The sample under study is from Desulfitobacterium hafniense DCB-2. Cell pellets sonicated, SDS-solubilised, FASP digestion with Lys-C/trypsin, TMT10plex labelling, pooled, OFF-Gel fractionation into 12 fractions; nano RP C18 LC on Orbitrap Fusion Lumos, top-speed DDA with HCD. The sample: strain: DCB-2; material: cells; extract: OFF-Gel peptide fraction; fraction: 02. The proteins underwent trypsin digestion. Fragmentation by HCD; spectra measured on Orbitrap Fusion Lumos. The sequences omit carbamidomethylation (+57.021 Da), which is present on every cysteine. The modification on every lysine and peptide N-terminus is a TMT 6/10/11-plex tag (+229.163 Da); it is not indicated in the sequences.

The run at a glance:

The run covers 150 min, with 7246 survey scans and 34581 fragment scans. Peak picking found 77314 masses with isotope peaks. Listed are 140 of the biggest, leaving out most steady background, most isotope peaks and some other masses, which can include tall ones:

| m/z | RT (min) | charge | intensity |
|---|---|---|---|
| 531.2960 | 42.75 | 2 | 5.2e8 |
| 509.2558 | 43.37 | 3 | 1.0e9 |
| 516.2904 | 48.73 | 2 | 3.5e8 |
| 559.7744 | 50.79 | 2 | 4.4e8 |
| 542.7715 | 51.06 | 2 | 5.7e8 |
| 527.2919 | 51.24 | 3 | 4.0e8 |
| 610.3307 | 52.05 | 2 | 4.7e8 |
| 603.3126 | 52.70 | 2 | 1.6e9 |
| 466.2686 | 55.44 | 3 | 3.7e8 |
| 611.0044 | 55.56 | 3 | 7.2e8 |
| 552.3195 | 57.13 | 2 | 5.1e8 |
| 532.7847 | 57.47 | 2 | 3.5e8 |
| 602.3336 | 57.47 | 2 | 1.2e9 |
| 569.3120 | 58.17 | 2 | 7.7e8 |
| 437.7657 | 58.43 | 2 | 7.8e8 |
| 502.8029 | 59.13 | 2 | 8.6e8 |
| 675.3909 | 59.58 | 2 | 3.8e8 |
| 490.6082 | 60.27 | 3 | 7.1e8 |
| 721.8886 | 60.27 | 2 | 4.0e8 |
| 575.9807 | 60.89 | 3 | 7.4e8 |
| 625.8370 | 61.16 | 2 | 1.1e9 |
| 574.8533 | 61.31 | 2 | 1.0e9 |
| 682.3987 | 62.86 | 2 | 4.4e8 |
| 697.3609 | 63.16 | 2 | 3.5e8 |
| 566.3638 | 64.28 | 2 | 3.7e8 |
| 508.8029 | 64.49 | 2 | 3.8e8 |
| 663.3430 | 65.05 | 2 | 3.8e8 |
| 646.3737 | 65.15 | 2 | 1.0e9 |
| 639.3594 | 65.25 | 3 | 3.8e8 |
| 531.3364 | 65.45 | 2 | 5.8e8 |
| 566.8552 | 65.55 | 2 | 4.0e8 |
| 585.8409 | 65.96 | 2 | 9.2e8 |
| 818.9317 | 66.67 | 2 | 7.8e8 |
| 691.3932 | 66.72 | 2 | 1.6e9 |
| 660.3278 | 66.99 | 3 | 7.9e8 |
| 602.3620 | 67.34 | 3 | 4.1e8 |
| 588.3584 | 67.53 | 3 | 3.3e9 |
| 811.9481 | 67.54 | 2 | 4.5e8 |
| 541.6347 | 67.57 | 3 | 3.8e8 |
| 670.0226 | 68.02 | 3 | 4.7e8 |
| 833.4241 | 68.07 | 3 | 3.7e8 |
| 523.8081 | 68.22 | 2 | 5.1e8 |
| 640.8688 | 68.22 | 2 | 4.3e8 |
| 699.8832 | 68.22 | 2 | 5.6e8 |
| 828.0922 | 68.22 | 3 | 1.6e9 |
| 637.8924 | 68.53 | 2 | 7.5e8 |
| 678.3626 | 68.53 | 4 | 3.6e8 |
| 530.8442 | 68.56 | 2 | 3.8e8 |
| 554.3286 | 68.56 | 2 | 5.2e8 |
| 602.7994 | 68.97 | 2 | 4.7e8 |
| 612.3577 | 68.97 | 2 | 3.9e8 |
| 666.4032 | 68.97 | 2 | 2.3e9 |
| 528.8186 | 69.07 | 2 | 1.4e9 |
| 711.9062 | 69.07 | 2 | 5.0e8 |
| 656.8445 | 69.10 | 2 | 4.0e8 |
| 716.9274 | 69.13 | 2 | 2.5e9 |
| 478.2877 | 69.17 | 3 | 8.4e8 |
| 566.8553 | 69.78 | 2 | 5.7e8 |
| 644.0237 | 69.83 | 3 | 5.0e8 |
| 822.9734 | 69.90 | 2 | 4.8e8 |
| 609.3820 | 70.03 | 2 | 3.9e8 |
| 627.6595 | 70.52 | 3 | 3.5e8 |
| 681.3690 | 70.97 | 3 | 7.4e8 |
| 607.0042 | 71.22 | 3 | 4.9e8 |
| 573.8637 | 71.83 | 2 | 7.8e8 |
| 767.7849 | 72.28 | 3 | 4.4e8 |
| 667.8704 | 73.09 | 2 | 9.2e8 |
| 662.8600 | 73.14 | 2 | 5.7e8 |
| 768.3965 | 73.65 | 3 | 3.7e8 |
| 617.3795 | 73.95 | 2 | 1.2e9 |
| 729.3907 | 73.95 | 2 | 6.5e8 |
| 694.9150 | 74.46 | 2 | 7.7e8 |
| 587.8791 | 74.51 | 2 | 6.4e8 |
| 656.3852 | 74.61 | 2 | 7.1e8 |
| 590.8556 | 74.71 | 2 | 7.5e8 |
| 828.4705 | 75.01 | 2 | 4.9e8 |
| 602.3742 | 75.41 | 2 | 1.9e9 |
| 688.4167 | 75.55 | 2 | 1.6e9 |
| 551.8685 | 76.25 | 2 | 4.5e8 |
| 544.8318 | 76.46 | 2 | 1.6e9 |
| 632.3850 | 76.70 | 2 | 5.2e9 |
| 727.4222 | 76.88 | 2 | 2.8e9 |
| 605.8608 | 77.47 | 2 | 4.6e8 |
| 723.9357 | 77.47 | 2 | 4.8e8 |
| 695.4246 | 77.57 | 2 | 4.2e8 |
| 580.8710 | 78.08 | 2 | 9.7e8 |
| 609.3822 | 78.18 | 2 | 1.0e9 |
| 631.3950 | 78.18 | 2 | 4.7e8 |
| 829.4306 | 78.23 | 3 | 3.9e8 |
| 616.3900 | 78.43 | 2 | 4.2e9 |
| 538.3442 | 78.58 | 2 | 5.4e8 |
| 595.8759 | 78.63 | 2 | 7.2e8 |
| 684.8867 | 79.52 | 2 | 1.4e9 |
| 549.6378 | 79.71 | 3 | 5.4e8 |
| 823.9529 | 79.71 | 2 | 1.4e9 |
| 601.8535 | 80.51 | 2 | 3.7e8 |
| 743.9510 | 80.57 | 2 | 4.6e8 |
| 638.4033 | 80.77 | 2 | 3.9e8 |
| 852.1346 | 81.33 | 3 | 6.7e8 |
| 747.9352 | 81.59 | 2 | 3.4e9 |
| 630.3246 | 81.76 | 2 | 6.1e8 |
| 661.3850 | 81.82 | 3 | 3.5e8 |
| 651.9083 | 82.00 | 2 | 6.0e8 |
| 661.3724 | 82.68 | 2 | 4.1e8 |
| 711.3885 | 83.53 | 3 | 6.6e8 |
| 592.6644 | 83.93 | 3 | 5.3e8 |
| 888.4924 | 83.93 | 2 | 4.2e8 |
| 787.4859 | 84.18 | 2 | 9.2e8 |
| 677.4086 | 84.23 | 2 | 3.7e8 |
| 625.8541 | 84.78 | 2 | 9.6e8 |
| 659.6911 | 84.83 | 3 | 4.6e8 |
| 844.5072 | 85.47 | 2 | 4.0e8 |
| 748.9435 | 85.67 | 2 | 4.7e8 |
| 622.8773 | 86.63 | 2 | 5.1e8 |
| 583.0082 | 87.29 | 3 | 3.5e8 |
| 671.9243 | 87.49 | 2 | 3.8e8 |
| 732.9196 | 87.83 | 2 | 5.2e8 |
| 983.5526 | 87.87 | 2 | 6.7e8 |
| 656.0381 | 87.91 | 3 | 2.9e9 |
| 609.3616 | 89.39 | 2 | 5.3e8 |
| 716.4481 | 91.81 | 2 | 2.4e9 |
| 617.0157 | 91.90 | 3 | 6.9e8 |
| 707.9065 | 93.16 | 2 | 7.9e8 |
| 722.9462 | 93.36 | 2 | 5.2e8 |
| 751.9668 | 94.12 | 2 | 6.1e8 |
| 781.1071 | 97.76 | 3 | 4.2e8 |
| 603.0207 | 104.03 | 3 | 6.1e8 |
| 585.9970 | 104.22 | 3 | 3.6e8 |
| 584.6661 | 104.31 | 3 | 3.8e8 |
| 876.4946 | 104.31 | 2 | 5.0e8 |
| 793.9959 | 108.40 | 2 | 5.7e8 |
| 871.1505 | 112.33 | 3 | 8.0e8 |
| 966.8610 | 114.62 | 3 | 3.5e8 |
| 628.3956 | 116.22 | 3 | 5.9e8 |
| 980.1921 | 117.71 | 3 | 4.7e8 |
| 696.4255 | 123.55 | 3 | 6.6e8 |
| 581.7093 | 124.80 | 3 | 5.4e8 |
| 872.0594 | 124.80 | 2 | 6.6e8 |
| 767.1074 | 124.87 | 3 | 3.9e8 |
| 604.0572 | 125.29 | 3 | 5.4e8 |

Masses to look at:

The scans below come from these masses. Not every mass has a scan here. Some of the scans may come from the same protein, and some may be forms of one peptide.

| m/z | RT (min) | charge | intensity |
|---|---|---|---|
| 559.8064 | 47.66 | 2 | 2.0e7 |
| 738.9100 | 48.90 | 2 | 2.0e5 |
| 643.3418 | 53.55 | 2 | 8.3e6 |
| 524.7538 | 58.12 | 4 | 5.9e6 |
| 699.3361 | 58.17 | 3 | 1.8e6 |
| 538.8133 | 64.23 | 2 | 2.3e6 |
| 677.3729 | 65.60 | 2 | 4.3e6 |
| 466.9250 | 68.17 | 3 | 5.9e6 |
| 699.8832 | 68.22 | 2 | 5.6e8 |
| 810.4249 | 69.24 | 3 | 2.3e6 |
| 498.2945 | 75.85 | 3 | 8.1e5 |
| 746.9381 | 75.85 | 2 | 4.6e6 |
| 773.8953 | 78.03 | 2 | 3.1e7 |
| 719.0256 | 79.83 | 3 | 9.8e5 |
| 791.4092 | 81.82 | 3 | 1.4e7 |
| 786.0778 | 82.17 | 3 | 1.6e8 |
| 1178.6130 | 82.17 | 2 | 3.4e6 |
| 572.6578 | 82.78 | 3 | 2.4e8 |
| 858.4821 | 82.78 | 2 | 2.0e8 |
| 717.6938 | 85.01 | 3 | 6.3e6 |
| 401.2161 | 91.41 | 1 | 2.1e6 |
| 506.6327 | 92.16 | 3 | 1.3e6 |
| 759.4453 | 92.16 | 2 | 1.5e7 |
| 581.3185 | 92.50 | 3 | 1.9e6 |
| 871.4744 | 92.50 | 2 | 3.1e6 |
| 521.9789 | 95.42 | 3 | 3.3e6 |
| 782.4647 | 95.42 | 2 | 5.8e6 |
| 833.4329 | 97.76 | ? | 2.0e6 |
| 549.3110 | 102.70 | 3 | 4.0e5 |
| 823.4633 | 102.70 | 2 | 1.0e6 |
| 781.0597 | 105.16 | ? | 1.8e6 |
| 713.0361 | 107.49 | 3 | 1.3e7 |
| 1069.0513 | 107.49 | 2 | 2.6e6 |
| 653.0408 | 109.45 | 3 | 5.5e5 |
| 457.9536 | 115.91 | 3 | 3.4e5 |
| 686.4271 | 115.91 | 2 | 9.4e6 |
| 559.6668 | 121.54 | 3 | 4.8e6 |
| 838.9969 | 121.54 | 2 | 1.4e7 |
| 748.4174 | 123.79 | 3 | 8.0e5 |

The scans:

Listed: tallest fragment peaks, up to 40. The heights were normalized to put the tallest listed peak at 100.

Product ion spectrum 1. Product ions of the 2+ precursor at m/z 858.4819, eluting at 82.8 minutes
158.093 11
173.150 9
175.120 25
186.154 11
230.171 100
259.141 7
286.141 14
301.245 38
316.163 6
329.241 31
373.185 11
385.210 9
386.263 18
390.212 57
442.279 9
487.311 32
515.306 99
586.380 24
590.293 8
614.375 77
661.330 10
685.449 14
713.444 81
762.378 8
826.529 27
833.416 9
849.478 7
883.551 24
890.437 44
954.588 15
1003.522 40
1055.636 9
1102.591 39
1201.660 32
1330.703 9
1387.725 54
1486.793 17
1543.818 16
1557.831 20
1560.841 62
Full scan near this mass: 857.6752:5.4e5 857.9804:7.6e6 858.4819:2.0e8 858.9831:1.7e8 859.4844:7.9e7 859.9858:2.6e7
Assignments: 175.12 is y1; 390.21 is y4; 590.29 is y6; 661.33 is y7; 762.38 is y8; 833.42 is y9; 890.44 is y10; 1003.52 is y11; 1102.59 is y12; 1201.66 is y13; 1330.70 is y14; 1387.73 is y15; 329.24 is b1; 386.26 is b2; 515.31 is b3; 614.38 is b4; 713.44 is b5; 826.53 is b6; 883.55 is b7; 954.59 is b8; 1055.64 is b9; 158.09 is y1-NH3; 259.14 is y2-NH3; 316.16 is y3-NH3; 373.19 is y4-NH3; 301.25 is a1; 487.31 is a3; 586.38 is a4; 685.45 is a5; 849.48 is parent-H2O++; 286.14 is int(GEV); 385.21 is int(GEVV); 230.17 is intact tag
Best hit: VGEVVIGATAAEGGTR (0.99)
Source protein: CO dehydrogenase/acetyl-CoA synthase delta subunit, TIM barrel (Dhaf_2793, B8FX98)

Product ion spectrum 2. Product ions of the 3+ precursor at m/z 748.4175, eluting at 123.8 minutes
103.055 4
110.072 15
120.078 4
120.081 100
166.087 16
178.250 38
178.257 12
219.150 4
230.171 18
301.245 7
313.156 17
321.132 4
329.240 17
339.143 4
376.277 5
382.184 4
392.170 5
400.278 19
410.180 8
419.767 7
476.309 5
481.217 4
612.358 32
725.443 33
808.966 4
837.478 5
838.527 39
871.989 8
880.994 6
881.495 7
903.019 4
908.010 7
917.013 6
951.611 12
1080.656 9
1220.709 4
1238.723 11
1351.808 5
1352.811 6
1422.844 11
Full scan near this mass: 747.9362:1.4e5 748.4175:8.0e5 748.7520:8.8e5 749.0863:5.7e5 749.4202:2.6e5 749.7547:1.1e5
Assignments: 166.09 is y1; 313.16 is y2; 329.24 is b1; 400.28 is b2; 612.36 is b4; 725.44 is b5; 838.53 is b6; 951.61 is b7; 1080.66 is b8; 1238.72 is b10; 1351.81 is b11; 1422.84 is b12; 808.97 is b14++; 837.48 is b15++; 880.99 is b16++; 1220.71 is b10-H2O; 871.99 is b16-H2O++; 301.25 is a1; 339.14 is int(HGGS); 110.07 is Imm-H; 120.08 is Imm-F; 230.17 is intact tag; 881.50 is b16++ isotope; 1352.81 is b11 isotope
Best hit: VAPDLIIETGIAHGGSAVFF (0.99)
Source protein: Cephalosporin hydroxylase (Dhaf_4184, B8FTV0)

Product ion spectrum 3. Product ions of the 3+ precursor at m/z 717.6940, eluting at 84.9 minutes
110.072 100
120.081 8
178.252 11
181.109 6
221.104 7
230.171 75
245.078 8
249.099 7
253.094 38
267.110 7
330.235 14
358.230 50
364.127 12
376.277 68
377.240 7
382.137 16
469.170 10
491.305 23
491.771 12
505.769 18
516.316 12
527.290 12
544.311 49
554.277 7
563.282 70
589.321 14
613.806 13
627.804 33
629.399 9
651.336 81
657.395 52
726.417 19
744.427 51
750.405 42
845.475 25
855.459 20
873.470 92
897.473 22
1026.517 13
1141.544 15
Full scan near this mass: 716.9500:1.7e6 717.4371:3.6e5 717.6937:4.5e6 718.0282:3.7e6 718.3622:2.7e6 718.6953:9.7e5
Assignments: 376.28 is y1; 491.31 is y2; 651.34 is y3; 750.41 is y4; 897.47 is y5; 1026.52 is y6; 1141.54 is y7; 358.23 is b1; 544.31 is b2; 657.40 is b3; 744.43 is b4; 873.47 is b5; 505.77 is b6++; 563.28 is b7++; 627.80 is b8++; 726.42 is b4-H2O; 855.46 is b5-H2O; 554.28 is b7-H2O++; 330.24 is a1; 516.32 is a2; 629.40 is a3; 845.48 is a5; 245.08 is int(DE); 249.10 is int(EH-H2O); 253.09 is int(HD); 267.11 is int(EH); 364.13 is int(EHD-H2O); 382.14 is int(EHD); 469.17 is int(SEHD); 110.07 is Imm-H; 120.08 is Imm-F; 230.17 is intact tag
Best hit: QWLSEHDEFVCDK (0.99)
Source protein: Cephalosporin hydroxylase (Dhaf_4184, B8FTV0)

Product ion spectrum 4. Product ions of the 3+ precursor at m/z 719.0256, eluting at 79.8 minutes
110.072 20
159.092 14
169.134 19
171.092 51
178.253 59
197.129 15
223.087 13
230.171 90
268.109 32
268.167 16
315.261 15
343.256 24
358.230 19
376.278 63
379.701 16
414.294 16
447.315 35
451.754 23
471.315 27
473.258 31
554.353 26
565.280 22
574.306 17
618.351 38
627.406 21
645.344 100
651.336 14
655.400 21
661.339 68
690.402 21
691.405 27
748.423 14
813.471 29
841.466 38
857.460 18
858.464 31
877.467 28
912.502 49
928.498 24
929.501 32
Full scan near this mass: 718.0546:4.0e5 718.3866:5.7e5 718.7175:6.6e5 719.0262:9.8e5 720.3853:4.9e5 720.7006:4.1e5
Compared with scan 3, this peptide measures about 3.99 Da heavier. Recurring here: that scan's b1, y1 and y3. Moved by the same mass, divided by the ion's charge: scan 3's b4 to 748.42, b5 to 877.47, b7++ to 565.28.
Assignments: 376.28 is y1; 651.34 is y3; 358.23 is b1; 748.42 is b4; 877.47 is b5; 565.28 is b7++; 110.07 is Imm-H; 159.09 is Imm-W; 230.17 is intact tag
Best hit: QW[Trp->Kynurenin]LSEHDEFVCDK (0.85)
Source protein: Cephalosporin hydroxylase (Dhaf_4184, B8FTV0)

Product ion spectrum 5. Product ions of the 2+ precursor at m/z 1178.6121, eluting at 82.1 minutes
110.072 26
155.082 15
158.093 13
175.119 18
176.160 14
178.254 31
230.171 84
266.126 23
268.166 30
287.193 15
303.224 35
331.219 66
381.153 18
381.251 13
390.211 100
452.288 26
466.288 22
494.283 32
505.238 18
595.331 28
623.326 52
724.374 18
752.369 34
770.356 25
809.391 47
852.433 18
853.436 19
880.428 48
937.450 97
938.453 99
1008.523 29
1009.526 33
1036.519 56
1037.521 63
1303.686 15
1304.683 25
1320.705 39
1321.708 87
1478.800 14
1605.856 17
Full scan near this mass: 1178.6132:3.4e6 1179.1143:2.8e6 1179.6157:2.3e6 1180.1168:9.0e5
Assignments: 175.12 is y1; 390.21 is y4; 505.24 is y5; 770.36 is y7; 1320.71 is y13; 331.22 is b1; 494.28 is b2; 623.33 is b3; 752.37 is b4; 809.39 is b5; 880.43 is b6; 937.45 is b7; 1036.52 is b8; 1303.69 is b11; 158.09 is y1-NH3; 303.22 is a1; 466.29 is a2; 595.33 is a3; 724.37 is a4; 852.43 is a6; 1008.52 is a8; 155.08 is int(PG); 266.13 is int(HQ); 268.17 is int(PGL); 381.15 is int(HQD); 381.25 is int(PGLI); 452.29 is int(PGLIA); 110.07 is Imm-H; 230.17 is intact tag; 853.44 is a6 isotope; 938.45 is b7 isotope; 1009.53 is a8 isotope; 1037.52 is b8 isotope
Best hit: TYEEGAGVPGLIAVHQDASGR (0.99)
Source protein: Ketol-acid reductoisomerase (NADP(+)) (ilvC, B8FU98)

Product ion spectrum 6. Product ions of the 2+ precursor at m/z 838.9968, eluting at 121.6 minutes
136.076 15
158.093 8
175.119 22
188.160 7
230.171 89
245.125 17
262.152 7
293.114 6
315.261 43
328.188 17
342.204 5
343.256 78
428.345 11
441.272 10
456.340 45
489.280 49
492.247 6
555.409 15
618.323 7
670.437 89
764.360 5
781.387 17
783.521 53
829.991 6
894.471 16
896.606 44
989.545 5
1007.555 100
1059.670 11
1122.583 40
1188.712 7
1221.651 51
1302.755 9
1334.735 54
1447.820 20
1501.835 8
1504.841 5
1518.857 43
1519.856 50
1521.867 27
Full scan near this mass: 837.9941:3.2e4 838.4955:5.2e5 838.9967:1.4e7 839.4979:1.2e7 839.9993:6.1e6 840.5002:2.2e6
Assignments: 175.12 is y1; 262.15 is y2; 489.28 is y5; 618.32 is y6; 781.39 is y7; 894.47 is y8; 1007.56 is y9; 1122.58 is y10; 1221.65 is y11; 1334.74 is y12; 343.26 is b1; 456.34 is b2; 555.41 is b3; 670.44 is b4; 783.52 is b5; 896.61 is b6; 1059.67 is b7; 1188.71 is b8; 1302.76 is b10; 158.09 is y1-NH3; 245.13 is y2-NH3; 764.36 is y7-NH3; 989.55 is y9-H2O; 315.26 is a1; 428.35 is a2; 829.99 is parent-H2O++; 293.11 is int(YE); 328.19 is int(IVD); 342.20 is int(DLI); 441.27 is int(IVDL); 136.08 is Imm-Y; 230.17 is intact tag
Best hit: LIVDLIYEGGISR (0.99)
Source protein: Ketol-acid reductoisomerase (NADP(+)) (ilvC, B8FU98)

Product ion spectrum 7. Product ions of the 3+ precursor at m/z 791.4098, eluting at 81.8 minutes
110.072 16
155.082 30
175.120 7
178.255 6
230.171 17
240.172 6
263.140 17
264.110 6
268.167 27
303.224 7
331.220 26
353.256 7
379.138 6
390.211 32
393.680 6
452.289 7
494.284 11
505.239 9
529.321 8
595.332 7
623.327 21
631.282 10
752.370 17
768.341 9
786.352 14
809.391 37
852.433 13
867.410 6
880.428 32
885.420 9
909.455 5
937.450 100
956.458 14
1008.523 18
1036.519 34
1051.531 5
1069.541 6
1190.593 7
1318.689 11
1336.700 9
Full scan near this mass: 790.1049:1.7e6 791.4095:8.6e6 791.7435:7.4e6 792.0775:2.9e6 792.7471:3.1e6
Compared with scan 5, the neutral mass is about 16.00 Da heavier. The peaks in common include that scan's b4, b5, b6, b7, b8, y1, y4 and y5. Shifted by that mass: that scan's y7 to 786.35, y13 to 1336.70.
Assignments: 175.12 is y1; 390.21 is y4; 505.24 is y5; 786.35 is y7; 393.68 is y7++; 885.42 is y8; 956.46 is y9; 1069.54 is y10; 1336.70 is y13; 331.22 is b1; 494.28 is b2; 623.33 is b3; 752.37 is b4; 809.39 is b5; 880.43 is b6; 937.45 is b7; 1036.52 is b8; 1190.59 is b10; 768.34 is y7-H2O; 867.41 is y8-H2O; 1051.53 is y10-H2O; 1318.69 is y13-H2O; 303.22 is a1; 595.33 is a3; 852.43 is a6; 909.46 is a7; 1008.52 is a8; 155.08 is int(PG); 268.17 is int(PGL); 452.29 is int(PGLIA); 110.07 is Imm-H; 230.17 is intact tag
Best hit: TYEEGAGVPGLIAVH[Oxidation]QDASGR (0.70)
Source protein: Ketol-acid reductoisomerase (NADP(+)) (ilvC, B8FU98), if the peptide is right

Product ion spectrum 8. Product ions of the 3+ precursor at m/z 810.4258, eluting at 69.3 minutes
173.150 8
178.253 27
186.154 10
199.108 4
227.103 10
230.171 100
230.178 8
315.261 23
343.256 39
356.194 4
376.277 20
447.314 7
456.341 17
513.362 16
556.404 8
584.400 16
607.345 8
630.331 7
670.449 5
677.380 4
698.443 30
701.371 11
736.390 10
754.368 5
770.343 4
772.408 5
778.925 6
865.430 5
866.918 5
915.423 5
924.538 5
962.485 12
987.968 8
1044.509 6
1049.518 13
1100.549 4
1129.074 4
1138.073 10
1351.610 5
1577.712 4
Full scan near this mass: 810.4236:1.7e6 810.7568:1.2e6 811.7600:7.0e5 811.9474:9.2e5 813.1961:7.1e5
Assignments: 376.28 is y1; 447.31 is y2; 607.35 is y3; 736.39 is y4; 865.43 is y5; 962.49 is y6; 1049.52 is y7; 343.26 is b1; 456.34 is b2; 513.36 is b3; 584.40 is b4; 698.44 is b5; 924.54 is b7; 315.26 is a1; 556.40 is a4; 670.45 is a5; 199.11 is int(PE-CO); 227.10 is int(PE); 356.19 is int(IGAN); 230.17 is intact tag
Best hit: LIGANPEGENRSPEECAK (0.99)
Source protein: CO dehydrogenase/acetyl-CoA synthase delta subunit, TIM barrel (Dhaf_2793, B8FX98)

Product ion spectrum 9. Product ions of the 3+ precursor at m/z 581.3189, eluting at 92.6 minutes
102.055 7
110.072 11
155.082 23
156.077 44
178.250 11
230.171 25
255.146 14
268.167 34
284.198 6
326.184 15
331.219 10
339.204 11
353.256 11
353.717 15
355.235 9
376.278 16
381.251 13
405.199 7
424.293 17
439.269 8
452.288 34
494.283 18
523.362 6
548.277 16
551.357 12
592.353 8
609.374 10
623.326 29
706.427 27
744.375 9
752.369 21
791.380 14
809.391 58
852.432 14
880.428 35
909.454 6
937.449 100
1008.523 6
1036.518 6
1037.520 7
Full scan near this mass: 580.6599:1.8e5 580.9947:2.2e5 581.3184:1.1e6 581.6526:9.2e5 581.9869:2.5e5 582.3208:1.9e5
Compared with scan 5, this peptide measures about 614.27 Da lighter. Shared peaks include that scan's b1, b2, b3, b4, b5, b6, b7 and b8. Moved by the same mass: that scan's y7 to 156.08 (y1 here), y13 to 706.43 (y7 here).
Assignments: 156.08 is y1; 255.15 is y2; 326.18 is y3; 439.27 is y4; 609.37 is y6; 706.43 is y7; 353.72 is y7++; 331.22 is b1; 494.28 is b2; 623.33 is b3; 752.37 is b4; 809.39 is b5; 880.43 is b6; 937.45 is b7; 1036.52 is b8; 791.38 is b5-H2O; 852.43 is a6; 909.45 is a7; 1008.52 is a8; 155.08 is int(PG); 268.17 is int(PGL); 284.20 is int(GLI); 355.24 is int(GLIA); 381.25 is int(PGLI); 452.29 is int(PGLIA); 551.36 is int(PGLIAV); 102.06 is Imm-E; 110.07 is Imm-H; 230.17 is intact tag; 1037.52 is b8 isotope
Best hit: TYEEGAGVPGLIAVH (0.99)
Source protein: Ketol-acid reductoisomerase (NADP(+)) (ilvC, B8FU98)

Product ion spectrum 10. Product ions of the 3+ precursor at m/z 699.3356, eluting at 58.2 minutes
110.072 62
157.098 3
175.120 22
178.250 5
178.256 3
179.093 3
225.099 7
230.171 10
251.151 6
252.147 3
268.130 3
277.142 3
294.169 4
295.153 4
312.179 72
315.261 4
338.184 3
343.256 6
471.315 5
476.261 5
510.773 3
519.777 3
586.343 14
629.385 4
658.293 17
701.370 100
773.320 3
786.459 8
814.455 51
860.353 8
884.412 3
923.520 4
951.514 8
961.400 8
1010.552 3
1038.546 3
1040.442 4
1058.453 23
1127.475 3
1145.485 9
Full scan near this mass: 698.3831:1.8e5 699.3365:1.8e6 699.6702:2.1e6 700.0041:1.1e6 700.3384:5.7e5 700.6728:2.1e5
Assignments: 175.12 is y1; 312.18 is y2; 658.29 is y6; 773.32 is y7; 860.35 is y8; 961.40 is y9; 1058.45 is y10; 1145.49 is y11; 343.26 is b1; 471.32 is b2; 586.34 is b3; 701.37 is b4; 814.46 is b5; 951.51 is b6; 476.26 is b6++; 1038.55 is b7; 519.78 is b7++; 294.17 is y2-H2O; 295.15 is y2-NH3; 1040.44 is y10-H2O; 1127.48 is y11-H2O; 510.77 is b7-H2O++; 315.26 is a1; 786.46 is a5; 923.52 is a6; 1010.55 is a7; 225.10 is int(HS); 251.15 is int(LH); 338.18 is int(LHS); 110.07 is Imm-H; 230.17 is intact tag
Best hit: LQDDLHSPTSDGSSDHR (0.99)
Source protein: GntR domain protein (Dhaf_3404, B8FPJ0)

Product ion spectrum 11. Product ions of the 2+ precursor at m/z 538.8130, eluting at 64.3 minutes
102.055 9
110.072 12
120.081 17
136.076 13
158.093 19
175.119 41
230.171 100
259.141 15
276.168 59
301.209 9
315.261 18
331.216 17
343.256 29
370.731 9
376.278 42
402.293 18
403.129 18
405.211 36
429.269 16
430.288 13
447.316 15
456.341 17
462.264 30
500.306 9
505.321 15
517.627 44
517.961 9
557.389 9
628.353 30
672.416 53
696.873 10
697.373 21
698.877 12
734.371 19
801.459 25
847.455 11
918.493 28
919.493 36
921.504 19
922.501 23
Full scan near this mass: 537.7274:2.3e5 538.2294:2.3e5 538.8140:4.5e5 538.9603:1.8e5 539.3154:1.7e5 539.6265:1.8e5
Assignments: 175.12 is y1; 276.17 is y2; 405.21 is y3; 734.37 is y6; 343.26 is b1; 456.34 is b2; 557.39 is b3; 672.42 is b4; 801.46 is b5; 158.09 is y1-NH3; 259.14 is y2-NH3; 315.26 is a1; 102.06 is Imm-E; 230.17 is intact tag
Best hit: IITDETR (0.99)
Source protein: Ketol-acid reductoisomerase (NADP(+)) (ilvC, B8FU98)

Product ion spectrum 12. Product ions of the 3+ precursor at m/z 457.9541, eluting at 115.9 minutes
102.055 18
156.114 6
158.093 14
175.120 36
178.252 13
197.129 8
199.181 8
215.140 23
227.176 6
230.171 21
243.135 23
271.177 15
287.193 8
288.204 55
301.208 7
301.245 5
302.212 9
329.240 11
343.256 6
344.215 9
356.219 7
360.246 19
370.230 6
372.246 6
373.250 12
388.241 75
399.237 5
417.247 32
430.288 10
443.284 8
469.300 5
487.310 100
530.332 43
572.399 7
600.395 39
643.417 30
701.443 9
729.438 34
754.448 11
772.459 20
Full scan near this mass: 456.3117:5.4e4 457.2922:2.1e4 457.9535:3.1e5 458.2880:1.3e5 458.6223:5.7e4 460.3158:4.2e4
Assignments: 175.12 is y1; 288.20 is y2; 417.25 is y3; 530.33 is y4; 643.42 is y5; 772.46 is y6; 287.19 is b1; 388.24 is b2; 487.31 is b3; 600.40 is b4; 729.44 is b5; 158.09 is y1-NH3; 271.18 is y2-NH3; 399.24 is y3-H2O; 754.45 is y6-H2O; 370.23 is b2-H2O; 469.30 is b3-H2O; 360.25 is a2; 572.40 is a4; 701.44 is a5; 199.18 is int(LL-CO); 215.14 is int(LE-CO); 227.18 is int(LL); 243.14 is int(LE); 356.22 is int(LEL); 102.06 is Imm-E; 230.17 is intact tag
Best hit: GTVLELLEIR (0.99)
Source protein: GntR domain protein (Dhaf_3404, B8FPJ0)

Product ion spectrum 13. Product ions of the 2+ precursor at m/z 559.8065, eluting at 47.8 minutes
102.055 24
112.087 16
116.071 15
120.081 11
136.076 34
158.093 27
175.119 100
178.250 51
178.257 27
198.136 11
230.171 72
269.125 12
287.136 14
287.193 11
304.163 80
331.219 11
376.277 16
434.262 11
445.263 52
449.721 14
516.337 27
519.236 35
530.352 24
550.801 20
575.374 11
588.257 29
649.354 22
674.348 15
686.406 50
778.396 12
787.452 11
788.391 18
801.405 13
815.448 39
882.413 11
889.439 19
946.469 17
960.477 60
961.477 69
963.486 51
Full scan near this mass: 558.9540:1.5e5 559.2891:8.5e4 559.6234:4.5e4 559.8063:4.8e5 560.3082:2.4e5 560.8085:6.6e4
Assignments: 175.12 is y1; 304.16 is y2; 674.35 is y5; 788.39 is y6; 331.22 is b1; 445.26 is b2; 686.41 is b4; 815.45 is b5; 158.09 is y1-NH3; 287.14 is y2-NH3; 530.35 is a3; 787.45 is a5; 550.80 is parent-H2O++; 102.06 is Imm-E; 112.09 is Imm-R-NH3; 230.17 is intact tag
Best hit: TNLQEER (0.95)
Source protein: Cell divisionFtsK/SpoIIIE (Dhaf_2954, B8FYQ4)

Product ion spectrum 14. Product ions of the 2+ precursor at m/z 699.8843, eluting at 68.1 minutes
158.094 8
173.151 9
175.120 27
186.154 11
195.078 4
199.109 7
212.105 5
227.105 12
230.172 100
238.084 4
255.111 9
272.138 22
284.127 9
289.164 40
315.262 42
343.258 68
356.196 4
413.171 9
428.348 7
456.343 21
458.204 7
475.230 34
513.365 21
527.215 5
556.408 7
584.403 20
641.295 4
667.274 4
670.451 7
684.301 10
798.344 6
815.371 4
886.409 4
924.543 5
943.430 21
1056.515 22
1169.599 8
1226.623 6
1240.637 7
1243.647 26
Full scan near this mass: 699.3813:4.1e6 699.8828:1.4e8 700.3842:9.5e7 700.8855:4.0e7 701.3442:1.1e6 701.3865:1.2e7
Against scan 8, the neutral mass is about 1030.50 Da lighter. The peaks in common include scan 8's b1, b2, b3, b4 and b7.
Assignments: 175.12 is y1; 289.16 is y2; 475.23 is y4; 815.37 is y7; 886.41 is y8; 943.43 is y9; 1056.52 is y10; 343.26 is b1; 456.34 is b2; 513.37 is b3; 584.40 is b4; 924.54 is b7; 158.09 is y1-NH3; 272.14 is y2-NH3; 458.20 is y4-NH3; 684.30 is y6-NH3; 798.34 is y7-NH3; 315.26 is a1; 428.35 is a2; 556.41 is a4; 199.11 is int(PE-CO); 212.11 is int(NP); 227.11 is int(PE); 284.13 is int(PEG); 356.20 is int(IGAN); 413.17 is int(PEGE); 527.22 is int(PEGEN); 230.17 is intact tag
Best hit: LIGANPEGENR (0.99)
Source protein: CO dehydrogenase/acetyl-CoA synthase delta subunit, TIM barrel (Dhaf_2793, B8FX98)

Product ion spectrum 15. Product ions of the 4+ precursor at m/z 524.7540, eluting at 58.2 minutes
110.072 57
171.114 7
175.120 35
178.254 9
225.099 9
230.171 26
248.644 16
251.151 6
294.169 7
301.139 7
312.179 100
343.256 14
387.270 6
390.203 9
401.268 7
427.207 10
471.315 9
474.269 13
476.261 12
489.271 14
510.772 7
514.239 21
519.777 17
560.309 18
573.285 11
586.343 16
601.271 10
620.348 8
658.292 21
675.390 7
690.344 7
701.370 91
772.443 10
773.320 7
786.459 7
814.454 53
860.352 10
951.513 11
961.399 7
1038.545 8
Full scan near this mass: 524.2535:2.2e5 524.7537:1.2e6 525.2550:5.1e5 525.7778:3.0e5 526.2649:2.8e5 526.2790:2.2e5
Same neutral mass as scan 10, in a different charge state and at about the same time. The peaks in common include scan 10's b7, b7++, y1, y2, y6, y7, y8 and y9.
Assignments: 175.12 is y1; 312.18 is y2; 427.21 is y3; 514.24 is y4; 601.27 is y5; 301.14 is y5++; 658.29 is y6; 773.32 is y7; 860.35 is y8; 961.40 is y9; 343.26 is b1; 471.32 is b2; 586.34 is b3; 701.37 is b4; 814.45 is b5; 951.51 is b6; 476.26 is b6++; 1038.55 is b7; 519.78 is b7++; 294.17 is y2-H2O; 510.77 is b7-H2O++; 786.46 is a5; 225.10 is int(HS); 251.15 is int(LH); 110.07 is Imm-H; 230.17 is intact tag
Best hit: LQDDLHSPTSDGSSDHR (0.99)
Source protein: GntR domain protein (Dhaf_3404, B8FPJ0)

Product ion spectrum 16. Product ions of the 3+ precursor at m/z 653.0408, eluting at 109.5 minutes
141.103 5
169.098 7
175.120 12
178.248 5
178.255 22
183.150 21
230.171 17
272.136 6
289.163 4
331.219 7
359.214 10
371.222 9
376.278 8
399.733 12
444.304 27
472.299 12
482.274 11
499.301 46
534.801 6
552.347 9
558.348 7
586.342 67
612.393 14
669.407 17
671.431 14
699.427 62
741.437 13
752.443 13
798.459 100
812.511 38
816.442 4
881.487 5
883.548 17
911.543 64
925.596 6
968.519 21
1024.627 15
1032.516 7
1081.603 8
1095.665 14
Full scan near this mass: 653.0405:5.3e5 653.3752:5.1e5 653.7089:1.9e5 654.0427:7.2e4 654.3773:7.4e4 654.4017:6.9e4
Assignments: 175.12 is y1; 289.16 is y2; 499.30 is y4; 669.41 is y6; 816.44 is y7; 1032.52 is y9; 359.21 is b1; 472.30 is b2; 586.34 is b3; 699.43 is b4; 812.51 is b5; 925.60 is b6; 272.14 is y2-NH3; 482.27 is y4-NH3; 752.44 is y7-CH4SO; 881.49 is y8-CH4SO; 968.52 is y9-CH4SO; 1081.60 is y10-CH4SO; 331.22 is a1; 444.30 is a2; 558.35 is a3; 671.43 is a4; 230.17 is intact tag
Best hit: Q[Deamidated]LNILISEM[Oxidation]GLPLNR (0.99)
Source protein: CO dehydrogenase/acetyl-CoA synthase delta subunit, TIM barrel (Dhaf_2793, B8FX98)

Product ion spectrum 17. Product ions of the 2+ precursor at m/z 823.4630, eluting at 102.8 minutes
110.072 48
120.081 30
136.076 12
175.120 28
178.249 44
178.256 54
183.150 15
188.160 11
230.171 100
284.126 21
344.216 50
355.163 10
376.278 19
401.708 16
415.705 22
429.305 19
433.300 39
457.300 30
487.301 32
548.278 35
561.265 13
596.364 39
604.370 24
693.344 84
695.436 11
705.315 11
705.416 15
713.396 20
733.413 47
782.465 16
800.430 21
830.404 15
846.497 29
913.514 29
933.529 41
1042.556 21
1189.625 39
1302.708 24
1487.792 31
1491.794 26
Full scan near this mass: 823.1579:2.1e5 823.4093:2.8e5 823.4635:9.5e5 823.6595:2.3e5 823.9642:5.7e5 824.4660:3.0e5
Assignments: 175.12 is y1; 487.30 is y5; 713.40 is y7; 800.43 is y8; 913.51 is y9; 1042.56 is y10; 1189.63 is y11; 1302.71 is y12; 344.22 is b1; 457.30 is b2; 604.37 is b3; 733.41 is b4; 846.50 is b5; 933.53 is b6; 429.31 is a2; 705.42 is a4; 284.13 is int(PEG); 355.16 is int(PEGA); 120.08 is Imm-F; 230.17 is intact tag
Best hit: NIFELSPEGALAR (0.99)
Source protein: PAS modulated sigma54 specific transcriptional regulator, Fis family (Dhaf_2971, B8FYS1)

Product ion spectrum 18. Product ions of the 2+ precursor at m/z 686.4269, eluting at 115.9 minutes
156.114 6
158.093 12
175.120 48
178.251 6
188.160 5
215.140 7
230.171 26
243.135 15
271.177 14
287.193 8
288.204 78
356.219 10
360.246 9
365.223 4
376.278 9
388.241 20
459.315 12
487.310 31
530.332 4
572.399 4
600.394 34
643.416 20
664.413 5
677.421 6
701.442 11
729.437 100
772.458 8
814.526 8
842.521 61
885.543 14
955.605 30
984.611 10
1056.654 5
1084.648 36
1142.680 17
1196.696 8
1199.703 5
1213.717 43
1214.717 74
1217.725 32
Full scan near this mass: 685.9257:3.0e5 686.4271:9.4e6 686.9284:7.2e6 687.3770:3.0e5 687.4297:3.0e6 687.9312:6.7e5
The same neutral mass as scan 12, at another charge and at about the same time. Shared peaks include scan 12's b3, b4, b5, y1, y2, y4, y5 and y6.
Assignments: 175.12 is y1; 288.20 is y2; 530.33 is y4; 643.42 is y5; 772.46 is y6; 885.54 is y7; 984.61 is y8; 287.19 is b1; 388.24 is b2; 487.31 is b3; 600.39 is b4; 729.44 is b5; 842.52 is b6; 955.61 is b7; 1084.65 is b8; 158.09 is y1-NH3; 271.18 is y2-NH3; 360.25 is a2; 459.32 is a3; 572.40 is a4; 701.44 is a5; 814.53 is a6; 1056.65 is a8; 677.42 is parent-H2O++; 215.14 is int(LE-CO); 243.14 is int(LE); 356.22 is int(LEL); 230.17 is intact tag
Best hit: GTVLELLEIR (0.99)
Source protein: GntR domain protein (Dhaf_3404, B8FPJ0)

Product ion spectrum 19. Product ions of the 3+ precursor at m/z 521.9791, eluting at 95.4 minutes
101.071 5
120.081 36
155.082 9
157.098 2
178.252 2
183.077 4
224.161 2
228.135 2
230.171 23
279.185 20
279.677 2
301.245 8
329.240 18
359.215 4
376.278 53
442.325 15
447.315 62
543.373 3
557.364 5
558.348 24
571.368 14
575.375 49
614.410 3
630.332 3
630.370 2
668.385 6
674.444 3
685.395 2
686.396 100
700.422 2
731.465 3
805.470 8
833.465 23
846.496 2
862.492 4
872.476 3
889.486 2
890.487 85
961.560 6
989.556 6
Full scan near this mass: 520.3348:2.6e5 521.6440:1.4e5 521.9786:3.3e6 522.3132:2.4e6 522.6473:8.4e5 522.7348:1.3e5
Assignments: 376.28 is y1; 447.32 is y2; 224.16 is y2++; 575.38 is y3; 674.44 is y4; 731.47 is y5; 329.24 is b1; 442.33 is b2; 571.37 is b3; 686.40 is b4; 833.47 is b5; 890.49 is b6; 989.56 is b7; 557.36 is y3-H2O; 558.35 is y3-NH3; 279.68 is y3-NH3++; 668.39 is b4-H2O; 872.48 is b6-H2O; 301.25 is a1; 543.37 is a3; 805.47 is a5; 862.49 is a6; 961.56 is a7; 157.10 is int(GV); 228.14 is int(VQ); 101.07 is Imm-Q; 120.08 is Imm-F; 230.17 is intact tag
Best hit: VLEDFGVQAK (0.99)
Source protein: Cell divisionFtsK/SpoIIIE (Dhaf_2954, B8FYQ4)

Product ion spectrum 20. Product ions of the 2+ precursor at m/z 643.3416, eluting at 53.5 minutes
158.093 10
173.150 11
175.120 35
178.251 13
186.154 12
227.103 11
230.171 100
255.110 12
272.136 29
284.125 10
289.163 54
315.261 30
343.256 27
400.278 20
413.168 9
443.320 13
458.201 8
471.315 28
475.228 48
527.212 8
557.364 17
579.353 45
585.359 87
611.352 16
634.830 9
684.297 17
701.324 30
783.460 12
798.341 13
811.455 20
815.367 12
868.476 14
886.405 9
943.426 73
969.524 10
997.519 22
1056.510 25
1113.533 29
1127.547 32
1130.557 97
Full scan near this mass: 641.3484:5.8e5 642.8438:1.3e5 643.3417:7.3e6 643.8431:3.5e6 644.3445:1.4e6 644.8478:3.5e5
Relative to scan 14, this peptide measures about 113.09 Da lighter. Shared peaks include that scan's b1, y1, y2, y4, y7, y8 and y9. Moved by the same mass: that scan's b3 to 400.28 (b2 here), b4 to 471.32 (b3 here), b7 to 811.46 (b6 here).
Assignments: 175.12 is y1; 289.16 is y2; 475.23 is y4; 701.32 is y6; 815.37 is y7; 886.41 is y8; 943.43 is y9; 343.26 is b1; 400.28 is b2; 471.32 is b3; 585.36 is b4; 811.46 is b6; 868.48 is b7; 997.52 is b8; 158.09 is y1-NH3; 272.14 is y2-NH3; 458.20 is y4-NH3; 684.30 is y6-NH3; 798.34 is y7-NH3; 315.26 is a1; 443.32 is a3; 557.36 is a4; 783.46 is a6; 969.52 is a8; 634.83 is parent-NH3++; 227.10 is int(PE); 284.13 is int(PEG); 413.17 is int(PEGE); 527.21 is int(PEGEN); 230.17 is intact tag
Best hit: IGANPEGENR (0.99)
Source protein: CO dehydrogenase/acetyl-CoA synthase delta subunit, TIM barrel (Dhaf_2793, B8FX98)

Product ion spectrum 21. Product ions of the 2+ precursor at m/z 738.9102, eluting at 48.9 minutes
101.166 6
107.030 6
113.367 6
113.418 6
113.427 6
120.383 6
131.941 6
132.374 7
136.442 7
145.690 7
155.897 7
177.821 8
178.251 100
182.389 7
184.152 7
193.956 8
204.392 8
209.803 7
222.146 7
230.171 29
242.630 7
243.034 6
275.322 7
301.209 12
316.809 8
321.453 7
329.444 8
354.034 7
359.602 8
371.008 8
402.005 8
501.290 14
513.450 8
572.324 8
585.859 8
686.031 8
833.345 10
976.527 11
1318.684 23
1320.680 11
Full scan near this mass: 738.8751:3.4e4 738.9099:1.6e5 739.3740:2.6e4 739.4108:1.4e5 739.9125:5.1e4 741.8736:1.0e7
Assignments: 976.53 is y8; 301.21 is b1; 501.29 is b3; 572.32 is b4; 230.17 is intact tag
Best hit: AAEAGQESGAK (0.55)
Source protein: Cell divisionFtsK/SpoIIIE (Dhaf_2954, B8FYQ4), if the peptide is right

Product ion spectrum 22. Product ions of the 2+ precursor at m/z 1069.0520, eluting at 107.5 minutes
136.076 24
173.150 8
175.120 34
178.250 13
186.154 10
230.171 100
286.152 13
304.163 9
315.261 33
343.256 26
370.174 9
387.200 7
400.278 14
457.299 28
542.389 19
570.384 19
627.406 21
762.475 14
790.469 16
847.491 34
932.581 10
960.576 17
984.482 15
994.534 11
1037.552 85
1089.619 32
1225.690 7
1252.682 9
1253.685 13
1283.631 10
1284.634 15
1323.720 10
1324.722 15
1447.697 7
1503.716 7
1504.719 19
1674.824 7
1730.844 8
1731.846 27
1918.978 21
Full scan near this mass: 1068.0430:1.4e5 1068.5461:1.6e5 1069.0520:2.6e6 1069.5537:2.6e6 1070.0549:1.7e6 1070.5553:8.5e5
Assignments: 175.12 is y1; 304.16 is y2; 343.26 is b1; 400.28 is b2; 457.30 is b3; 570.38 is b4; 627.41 is b5; 790.47 is b6; 847.49 is b7; 960.58 is b8; 1089.62 is b9; 1252.68 is b10; 1323.72 is b11; 286.15 is y2-H2O; 387.20 is y3-CH4SO; 984.48 is y8-CH4SO; 1283.63 is y11-CH4SO; 1503.72 is y13-CH4SO; 1730.84 is y16-CH4SO; 315.26 is a1; 542.39 is a4; 762.48 is a6; 932.58 is a8; 136.08 is Imm-Y; 230.17 is intact tag; 1253.69 is b10 isotope; 1284.63 is y11-CH4SO isotope; 1324.72 is b11 isotope
Best hit: IGGLGYGIEYAYSIM[Oxidation]ER (0.99)
Source protein: CO dehydrogenase/acetyl-CoA synthase delta subunit, TIM barrel (Dhaf_2793, B8FX98)

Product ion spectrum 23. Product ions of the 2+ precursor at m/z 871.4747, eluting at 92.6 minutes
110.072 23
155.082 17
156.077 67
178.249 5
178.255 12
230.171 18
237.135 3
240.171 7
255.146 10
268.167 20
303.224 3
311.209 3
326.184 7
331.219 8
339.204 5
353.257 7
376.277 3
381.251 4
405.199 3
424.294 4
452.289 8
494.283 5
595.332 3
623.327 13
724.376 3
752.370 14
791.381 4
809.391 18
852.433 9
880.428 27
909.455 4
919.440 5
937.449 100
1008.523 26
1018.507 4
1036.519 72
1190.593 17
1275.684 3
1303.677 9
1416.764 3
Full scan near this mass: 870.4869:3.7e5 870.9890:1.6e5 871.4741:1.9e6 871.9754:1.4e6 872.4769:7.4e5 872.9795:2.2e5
Same neutral mass as scan 9, in a different charge state and at about the same time. Shared peaks include that scan's b4, b5, b6, b7, b8, y1, y2 and y3.
Assignments: 156.08 is y1; 255.15 is y2; 326.18 is y3; 331.22 is b1; 494.28 is b2; 623.33 is b3; 752.37 is b4; 809.39 is b5; 880.43 is b6; 937.45 is b7; 1036.52 is b8; 1190.59 is b10; 1303.68 is b11; 1416.76 is b12; 237.14 is y2-H2O; 791.38 is b5-H2O; 919.44 is b7-H2O; 1018.51 is b8-H2O; 303.22 is a1; 595.33 is a3; 724.38 is a4; 852.43 is a6; 909.46 is a7; 1008.52 is a8; 1275.68 is a11; 155.08 is int(PG); 268.17 is int(PGL); 381.25 is int(PGLI); 452.29 is int(PGLIA); 110.07 is Imm-H; 230.17 is intact tag
Best hit: TYEEGAGVPGLIAVH (0.99)
Source protein: Ketol-acid reductoisomerase (NADP(+)) (ilvC, B8FU98)

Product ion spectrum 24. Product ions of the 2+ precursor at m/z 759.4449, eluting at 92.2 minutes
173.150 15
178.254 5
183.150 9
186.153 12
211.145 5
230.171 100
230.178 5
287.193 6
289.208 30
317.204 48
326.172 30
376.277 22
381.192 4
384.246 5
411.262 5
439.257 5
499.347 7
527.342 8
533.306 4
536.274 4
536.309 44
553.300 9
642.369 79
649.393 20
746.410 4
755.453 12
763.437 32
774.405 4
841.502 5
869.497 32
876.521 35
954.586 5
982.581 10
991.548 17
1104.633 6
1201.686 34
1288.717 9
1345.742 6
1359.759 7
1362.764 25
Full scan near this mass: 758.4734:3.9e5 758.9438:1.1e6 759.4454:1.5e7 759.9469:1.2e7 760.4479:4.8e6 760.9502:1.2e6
Assignments: 376.28 is y1; 536.31 is y2; 649.39 is y3; 763.44 is y4; 876.52 is y5; 991.55 is y6; 1104.63 is y7; 1201.69 is y8; 317.20 is b1; 527.34 is b3; 642.37 is b4; 755.45 is b5; 869.50 is b6; 982.58 is b7; 746.41 is y4-NH3; 289.21 is a1; 499.35 is a3; 841.50 is a6; 954.59 is a7; 183.15 is int(PL-CO); 211.15 is int(PL); 326.17 is int(PLD); 439.26 is int(PLDI); 553.30 is int(PLDIN); 230.17 is intact tag
Best hit: SPLDINICK (0.99)
Source protein: CO dehydrogenase/acetyl-CoA synthase delta subunit, TIM barrel (Dhaf_2793, B8FX98)

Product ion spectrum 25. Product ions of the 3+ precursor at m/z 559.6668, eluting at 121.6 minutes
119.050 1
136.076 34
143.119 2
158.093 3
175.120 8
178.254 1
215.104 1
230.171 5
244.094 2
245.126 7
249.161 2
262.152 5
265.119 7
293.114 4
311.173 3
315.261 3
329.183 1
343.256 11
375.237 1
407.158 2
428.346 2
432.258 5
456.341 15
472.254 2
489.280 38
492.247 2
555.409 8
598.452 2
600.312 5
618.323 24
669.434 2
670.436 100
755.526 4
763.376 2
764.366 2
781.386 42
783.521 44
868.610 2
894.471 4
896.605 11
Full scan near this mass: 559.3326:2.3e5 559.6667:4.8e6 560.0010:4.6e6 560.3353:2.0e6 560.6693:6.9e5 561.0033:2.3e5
Same neutral mass as scan 6, in a different charge state and at about the same time. Recurring here: that scan's b5, b6, y1, y2, y5, y6, y7 and y8.
Assignments: 175.12 is y1; 262.15 is y2; 375.24 is y3; 432.26 is y4; 489.28 is y5; 618.32 is y6; 781.39 is y7; 894.47 is y8; 343.26 is b1; 456.34 is b2; 555.41 is b3; 670.44 is b4; 783.52 is b5; 896.61 is b6; 158.09 is y1-NH3; 245.13 is y2-NH3; 472.25 is y5-NH3; 600.31 is y6-H2O; 763.38 is y7-H2O; 764.37 is y7-NH3; 315.26 is a1; 428.35 is a2; 755.53 is a5; 868.61 is a6; 215.10 is int(VD); 244.09 is int(EGG); 265.12 is int(YE-CO); 293.11 is int(YE); 407.16 is int(YEGG); 136.08 is Imm-Y; 230.17 is intact tag
Best hit: LIVDLIYEGGISR (0.99)
Source protein: Ketol-acid reductoisomerase (NADP(+)) (ilvC, B8FU98)

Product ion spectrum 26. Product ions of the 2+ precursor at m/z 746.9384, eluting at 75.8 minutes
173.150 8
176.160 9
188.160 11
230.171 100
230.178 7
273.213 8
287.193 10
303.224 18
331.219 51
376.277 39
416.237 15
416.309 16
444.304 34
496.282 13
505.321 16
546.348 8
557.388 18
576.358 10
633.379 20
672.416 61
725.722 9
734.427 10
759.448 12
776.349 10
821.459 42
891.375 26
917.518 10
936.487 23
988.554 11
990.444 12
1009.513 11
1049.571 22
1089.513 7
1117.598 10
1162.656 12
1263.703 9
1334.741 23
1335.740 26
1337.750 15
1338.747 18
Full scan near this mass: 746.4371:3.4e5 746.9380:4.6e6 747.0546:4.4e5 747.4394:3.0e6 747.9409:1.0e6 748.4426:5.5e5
Assignments: 376.28 is y1; 505.32 is y2; 576.36 is y3; 633.38 is y4; 734.43 is y5; 821.46 is y6; 936.49 is y7; 1049.57 is y8; 1162.66 is y9; 331.22 is b1; 444.30 is b2; 557.39 is b3; 672.42 is b4; 759.45 is b5; 917.52 is b7; 988.55 is b8; 1117.60 is b9; 303.22 is a1; 416.31 is a2; 230.17 is intact tag
Best hit: TILDSTGAEK (0.99)
Source protein: Cell divisionFtsK/SpoIIIE (Dhaf_2954, B8FYQ4)

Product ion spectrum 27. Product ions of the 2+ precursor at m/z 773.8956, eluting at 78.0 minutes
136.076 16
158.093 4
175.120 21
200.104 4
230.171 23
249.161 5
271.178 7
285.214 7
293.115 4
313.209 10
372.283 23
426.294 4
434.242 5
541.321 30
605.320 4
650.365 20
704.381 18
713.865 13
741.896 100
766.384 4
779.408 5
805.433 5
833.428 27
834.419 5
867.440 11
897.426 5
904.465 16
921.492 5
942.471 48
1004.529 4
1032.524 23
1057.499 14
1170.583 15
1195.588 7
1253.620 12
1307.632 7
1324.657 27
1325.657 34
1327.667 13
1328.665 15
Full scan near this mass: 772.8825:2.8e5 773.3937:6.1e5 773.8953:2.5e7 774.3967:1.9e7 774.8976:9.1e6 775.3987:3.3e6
Assignments: 175.12 is y1; 650.37 is y5; 779.41 is y6; 942.47 is y7; 1057.50 is y8; 1170.58 is y9; 605.32 is b3; 897.43 is b5; 158.09 is y1-NH3; 271.18 is y2-NH3; 434.24 is y3-NH3; 426.29 is b2-CH4SO; 541.32 is b3-CH4SO; 704.38 is b4-CH4SO; 833.43 is b5-CH4SO; 904.47 is b6-CH4SO; 1032.52 is b7-CH4SO; 1195.59 is b8-CH4SO; 741.90 is parent-CH4SO++; 136.08 is Imm-Y; 230.17 is intact tag
Best hit: M[Oxidation]IDYEAQYIR (0.99)
Source protein: Cephalosporin hydroxylase (Dhaf_4184, B8FTV0)

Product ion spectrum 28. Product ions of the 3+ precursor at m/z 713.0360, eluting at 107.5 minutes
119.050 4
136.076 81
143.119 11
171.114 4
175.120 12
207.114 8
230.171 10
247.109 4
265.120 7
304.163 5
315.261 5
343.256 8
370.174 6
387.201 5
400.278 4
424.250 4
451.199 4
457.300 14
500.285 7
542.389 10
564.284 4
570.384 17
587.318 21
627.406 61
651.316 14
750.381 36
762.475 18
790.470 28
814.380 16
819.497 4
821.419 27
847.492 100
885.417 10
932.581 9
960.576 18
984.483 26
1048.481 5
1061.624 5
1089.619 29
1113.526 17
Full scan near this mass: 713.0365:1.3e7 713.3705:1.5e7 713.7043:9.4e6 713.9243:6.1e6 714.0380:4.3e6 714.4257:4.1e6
The same neutral mass as scan 22, at another charge and at about the same time. Recurring here: that scan's b4, b5, b6, b7, b8, b9, y1 and y2.
Assignments: 175.12 is y1; 304.16 is y2; 451.20 is y3; 564.28 is y4; 651.32 is y5; 814.38 is y6; 885.42 is y7; 1048.48 is y8; 343.26 is b1; 400.28 is b2; 457.30 is b3; 570.38 is b4; 627.41 is b5; 790.47 is b6; 847.49 is b7; 960.58 is b8; 1089.62 is b9; 387.20 is y3-CH4SO; 500.29 is y4-CH4SO; 587.32 is y5-CH4SO; 750.38 is y6-CH4SO; 821.42 is y7-CH4SO; 984.48 is y8-CH4SO; 1113.53 is y9-CH4SO; 315.26 is a1; 542.39 is a4; 762.48 is a6; 819.50 is a7; 932.58 is a8; 1061.62 is a9; 143.12 is int(GL-CO); 171.11 is int(GL); 136.08 is Imm-Y; 230.17 is intact tag
Best hit: IGGLGYGIEYAYSIM[Oxidation]ER (0.99)
Source protein: CO dehydrogenase/acetyl-CoA synthase delta subunit, TIM barrel (Dhaf_2793, B8FX98)

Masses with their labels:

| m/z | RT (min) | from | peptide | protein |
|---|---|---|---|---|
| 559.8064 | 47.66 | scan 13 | TNLQEER | Cell divisionFtsK/SpoIIIE (B8FYQ4) |
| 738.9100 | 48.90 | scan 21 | AAEAGQESGAK (uncertain) | Cell divisionFtsK/SpoIIIE (B8FYQ4), if the peptide is right |
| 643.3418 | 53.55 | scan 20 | IGANPEGENR | CO dehydrogenase/acetyl-CoA synthase delta subunit, TIM barrel (B8FX98) |
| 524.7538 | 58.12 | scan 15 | LQDDLHSPTSDGSSDHR | GntR domain protein (B8FPJ0) |
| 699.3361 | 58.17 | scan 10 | LQDDLHSPTSDGSSDHR | GntR domain protein (B8FPJ0) |
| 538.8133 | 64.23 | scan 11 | IITDETR | ilvC |
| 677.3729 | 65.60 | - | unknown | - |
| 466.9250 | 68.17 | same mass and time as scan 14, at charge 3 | LIGANPEGENR | CO dehydrogenase/acetyl-CoA synthase delta subunit, TIM barrel (B8FX98) |
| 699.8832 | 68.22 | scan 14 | LIGANPEGENR | CO dehydrogenase/acetyl-CoA synthase delta subunit, TIM barrel (B8FX98) |
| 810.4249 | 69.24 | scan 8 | LIGANPEGENRSPEECAK | CO dehydrogenase/acetyl-CoA synthase delta subunit, TIM barrel (B8FX98) |
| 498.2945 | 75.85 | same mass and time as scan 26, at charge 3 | TILDSTGAEK | Cell divisionFtsK/SpoIIIE (B8FYQ4) |
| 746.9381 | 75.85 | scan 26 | TILDSTGAEK | Cell divisionFtsK/SpoIIIE (B8FYQ4) |
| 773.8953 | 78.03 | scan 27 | M[Oxidation]IDYEAQYIR | Cephalosporin hydroxylase (B8FTV0) |
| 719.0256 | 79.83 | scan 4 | QW[Trp->Kynurenin]LSEHDEFVCDK | Cephalosporin hydroxylase (B8FTV0) |
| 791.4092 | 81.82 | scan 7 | TYEEGAGVPGLIAVH[Oxidation]QDASGR (uncertain) | ilvC, if the peptide is right |
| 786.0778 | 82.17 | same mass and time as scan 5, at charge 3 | TYEEGAGVPGLIAVHQDASGR | ilvC |
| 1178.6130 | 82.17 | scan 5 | TYEEGAGVPGLIAVHQDASGR | ilvC |
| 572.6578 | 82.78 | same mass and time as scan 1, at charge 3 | VGEVVIGATAAEGGTR | CO dehydrogenase/acetyl-CoA synthase delta subunit, TIM barrel (B8FX98) |
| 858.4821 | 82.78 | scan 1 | VGEVVIGATAAEGGTR | CO dehydrogenase/acetyl-CoA synthase delta subunit, TIM barrel (B8FX98) |
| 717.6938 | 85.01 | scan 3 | QWLSEHDEFVCDK | Cephalosporin hydroxylase (B8FTV0) |
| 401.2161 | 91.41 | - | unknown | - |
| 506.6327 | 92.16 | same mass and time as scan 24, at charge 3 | SPLDINICK | CO dehydrogenase/acetyl-CoA synthase delta subunit, TIM barrel (B8FX98) |
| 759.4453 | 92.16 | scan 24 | SPLDINICK | CO dehydrogenase/acetyl-CoA synthase delta subunit, TIM barrel (B8FX98) |
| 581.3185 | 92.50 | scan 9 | TYEEGAGVPGLIAVH | ilvC |
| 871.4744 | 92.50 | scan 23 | TYEEGAGVPGLIAVH | ilvC |
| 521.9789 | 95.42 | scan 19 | VLEDFGVQAK | Cell divisionFtsK/SpoIIIE (B8FYQ4) |
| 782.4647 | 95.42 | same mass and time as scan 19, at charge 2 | VLEDFGVQAK | Cell divisionFtsK/SpoIIIE (B8FYQ4) |
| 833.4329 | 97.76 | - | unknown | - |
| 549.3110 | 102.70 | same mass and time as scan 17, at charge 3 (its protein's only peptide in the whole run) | NIFELSPEGALAR | PAS modulated sigma54 specific transcriptional regulator, Fis family (B8FYS1) (rests on one peptide) |
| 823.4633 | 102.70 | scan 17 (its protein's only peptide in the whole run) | NIFELSPEGALAR | PAS modulated sigma54 specific transcriptional regulator, Fis family (B8FYS1) (rests on one peptide) |
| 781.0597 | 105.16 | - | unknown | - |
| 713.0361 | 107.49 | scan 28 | IGGLGYGIEYAYSIM[Oxidation]ER | CO dehydrogenase/acetyl-CoA synthase delta subunit, TIM barrel (B8FX98) |
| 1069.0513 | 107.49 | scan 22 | IGGLGYGIEYAYSIM[Oxidation]ER | CO dehydrogenase/acetyl-CoA synthase delta subunit, TIM barrel (B8FX98) |
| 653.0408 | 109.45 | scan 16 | Q[Deamidated]LNILISEM[Oxidation]GLPLNR | CO dehydrogenase/acetyl-CoA synthase delta subunit, TIM barrel (B8FX98) |
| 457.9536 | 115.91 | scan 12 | GTVLELLEIR | GntR domain protein (B8FPJ0) |
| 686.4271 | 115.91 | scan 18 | GTVLELLEIR | GntR domain protein (B8FPJ0) |
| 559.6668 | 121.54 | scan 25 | LIVDLIYEGGISR | ilvC |
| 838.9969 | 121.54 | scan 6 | LIVDLIYEGGISR | ilvC |
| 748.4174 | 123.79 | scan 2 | VAPDLIIETGIAHGGSAVFF | Cephalosporin hydroxylase (B8FTV0) |

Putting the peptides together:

- Scans 1, 8, 14, 16, 20, 22, 24 and 28: 7 peptides of CO dehydrogenase/acetyl-CoA synthase delta subunit, TIM barrel (Dhaf_2793, B8FX98). These scans cover residues 14-29, 102-119, 187-210 and 217-233 of its 322 residues.
- Scans 2, 3, 4 and 27: 3 peptides of Cephalosporin hydroxylase (Dhaf_4184, B8FTV0). These scans cover residues 1-10, 69-88 and 218-230 of its 250 residues.
- Scans 5, 6, 9, 11, 23 and 25: 4 peptides of Ketol-acid reductoisomerase (NADP(+)) (ilvC, B8FU98). These scans cover residues 140-160, 234-246 and 266-272 of its 333 residues. Scan 7 may belong here too.
- Scans 10, 12, 15 and 18: 2 peptides of GntR domain protein (Dhaf_3404, B8FPJ0). These scans cover residues 95-104 and 134-150 of its 245 residues.
- Scans 13, 19 and 26: 3 peptides of Cell divisionFtsK/SpoIIIE (Dhaf_2954, B8FYQ4). These scans cover residues 98-104, 425-434 and 730-739 of its 874 residues. Scan 21 may belong here too.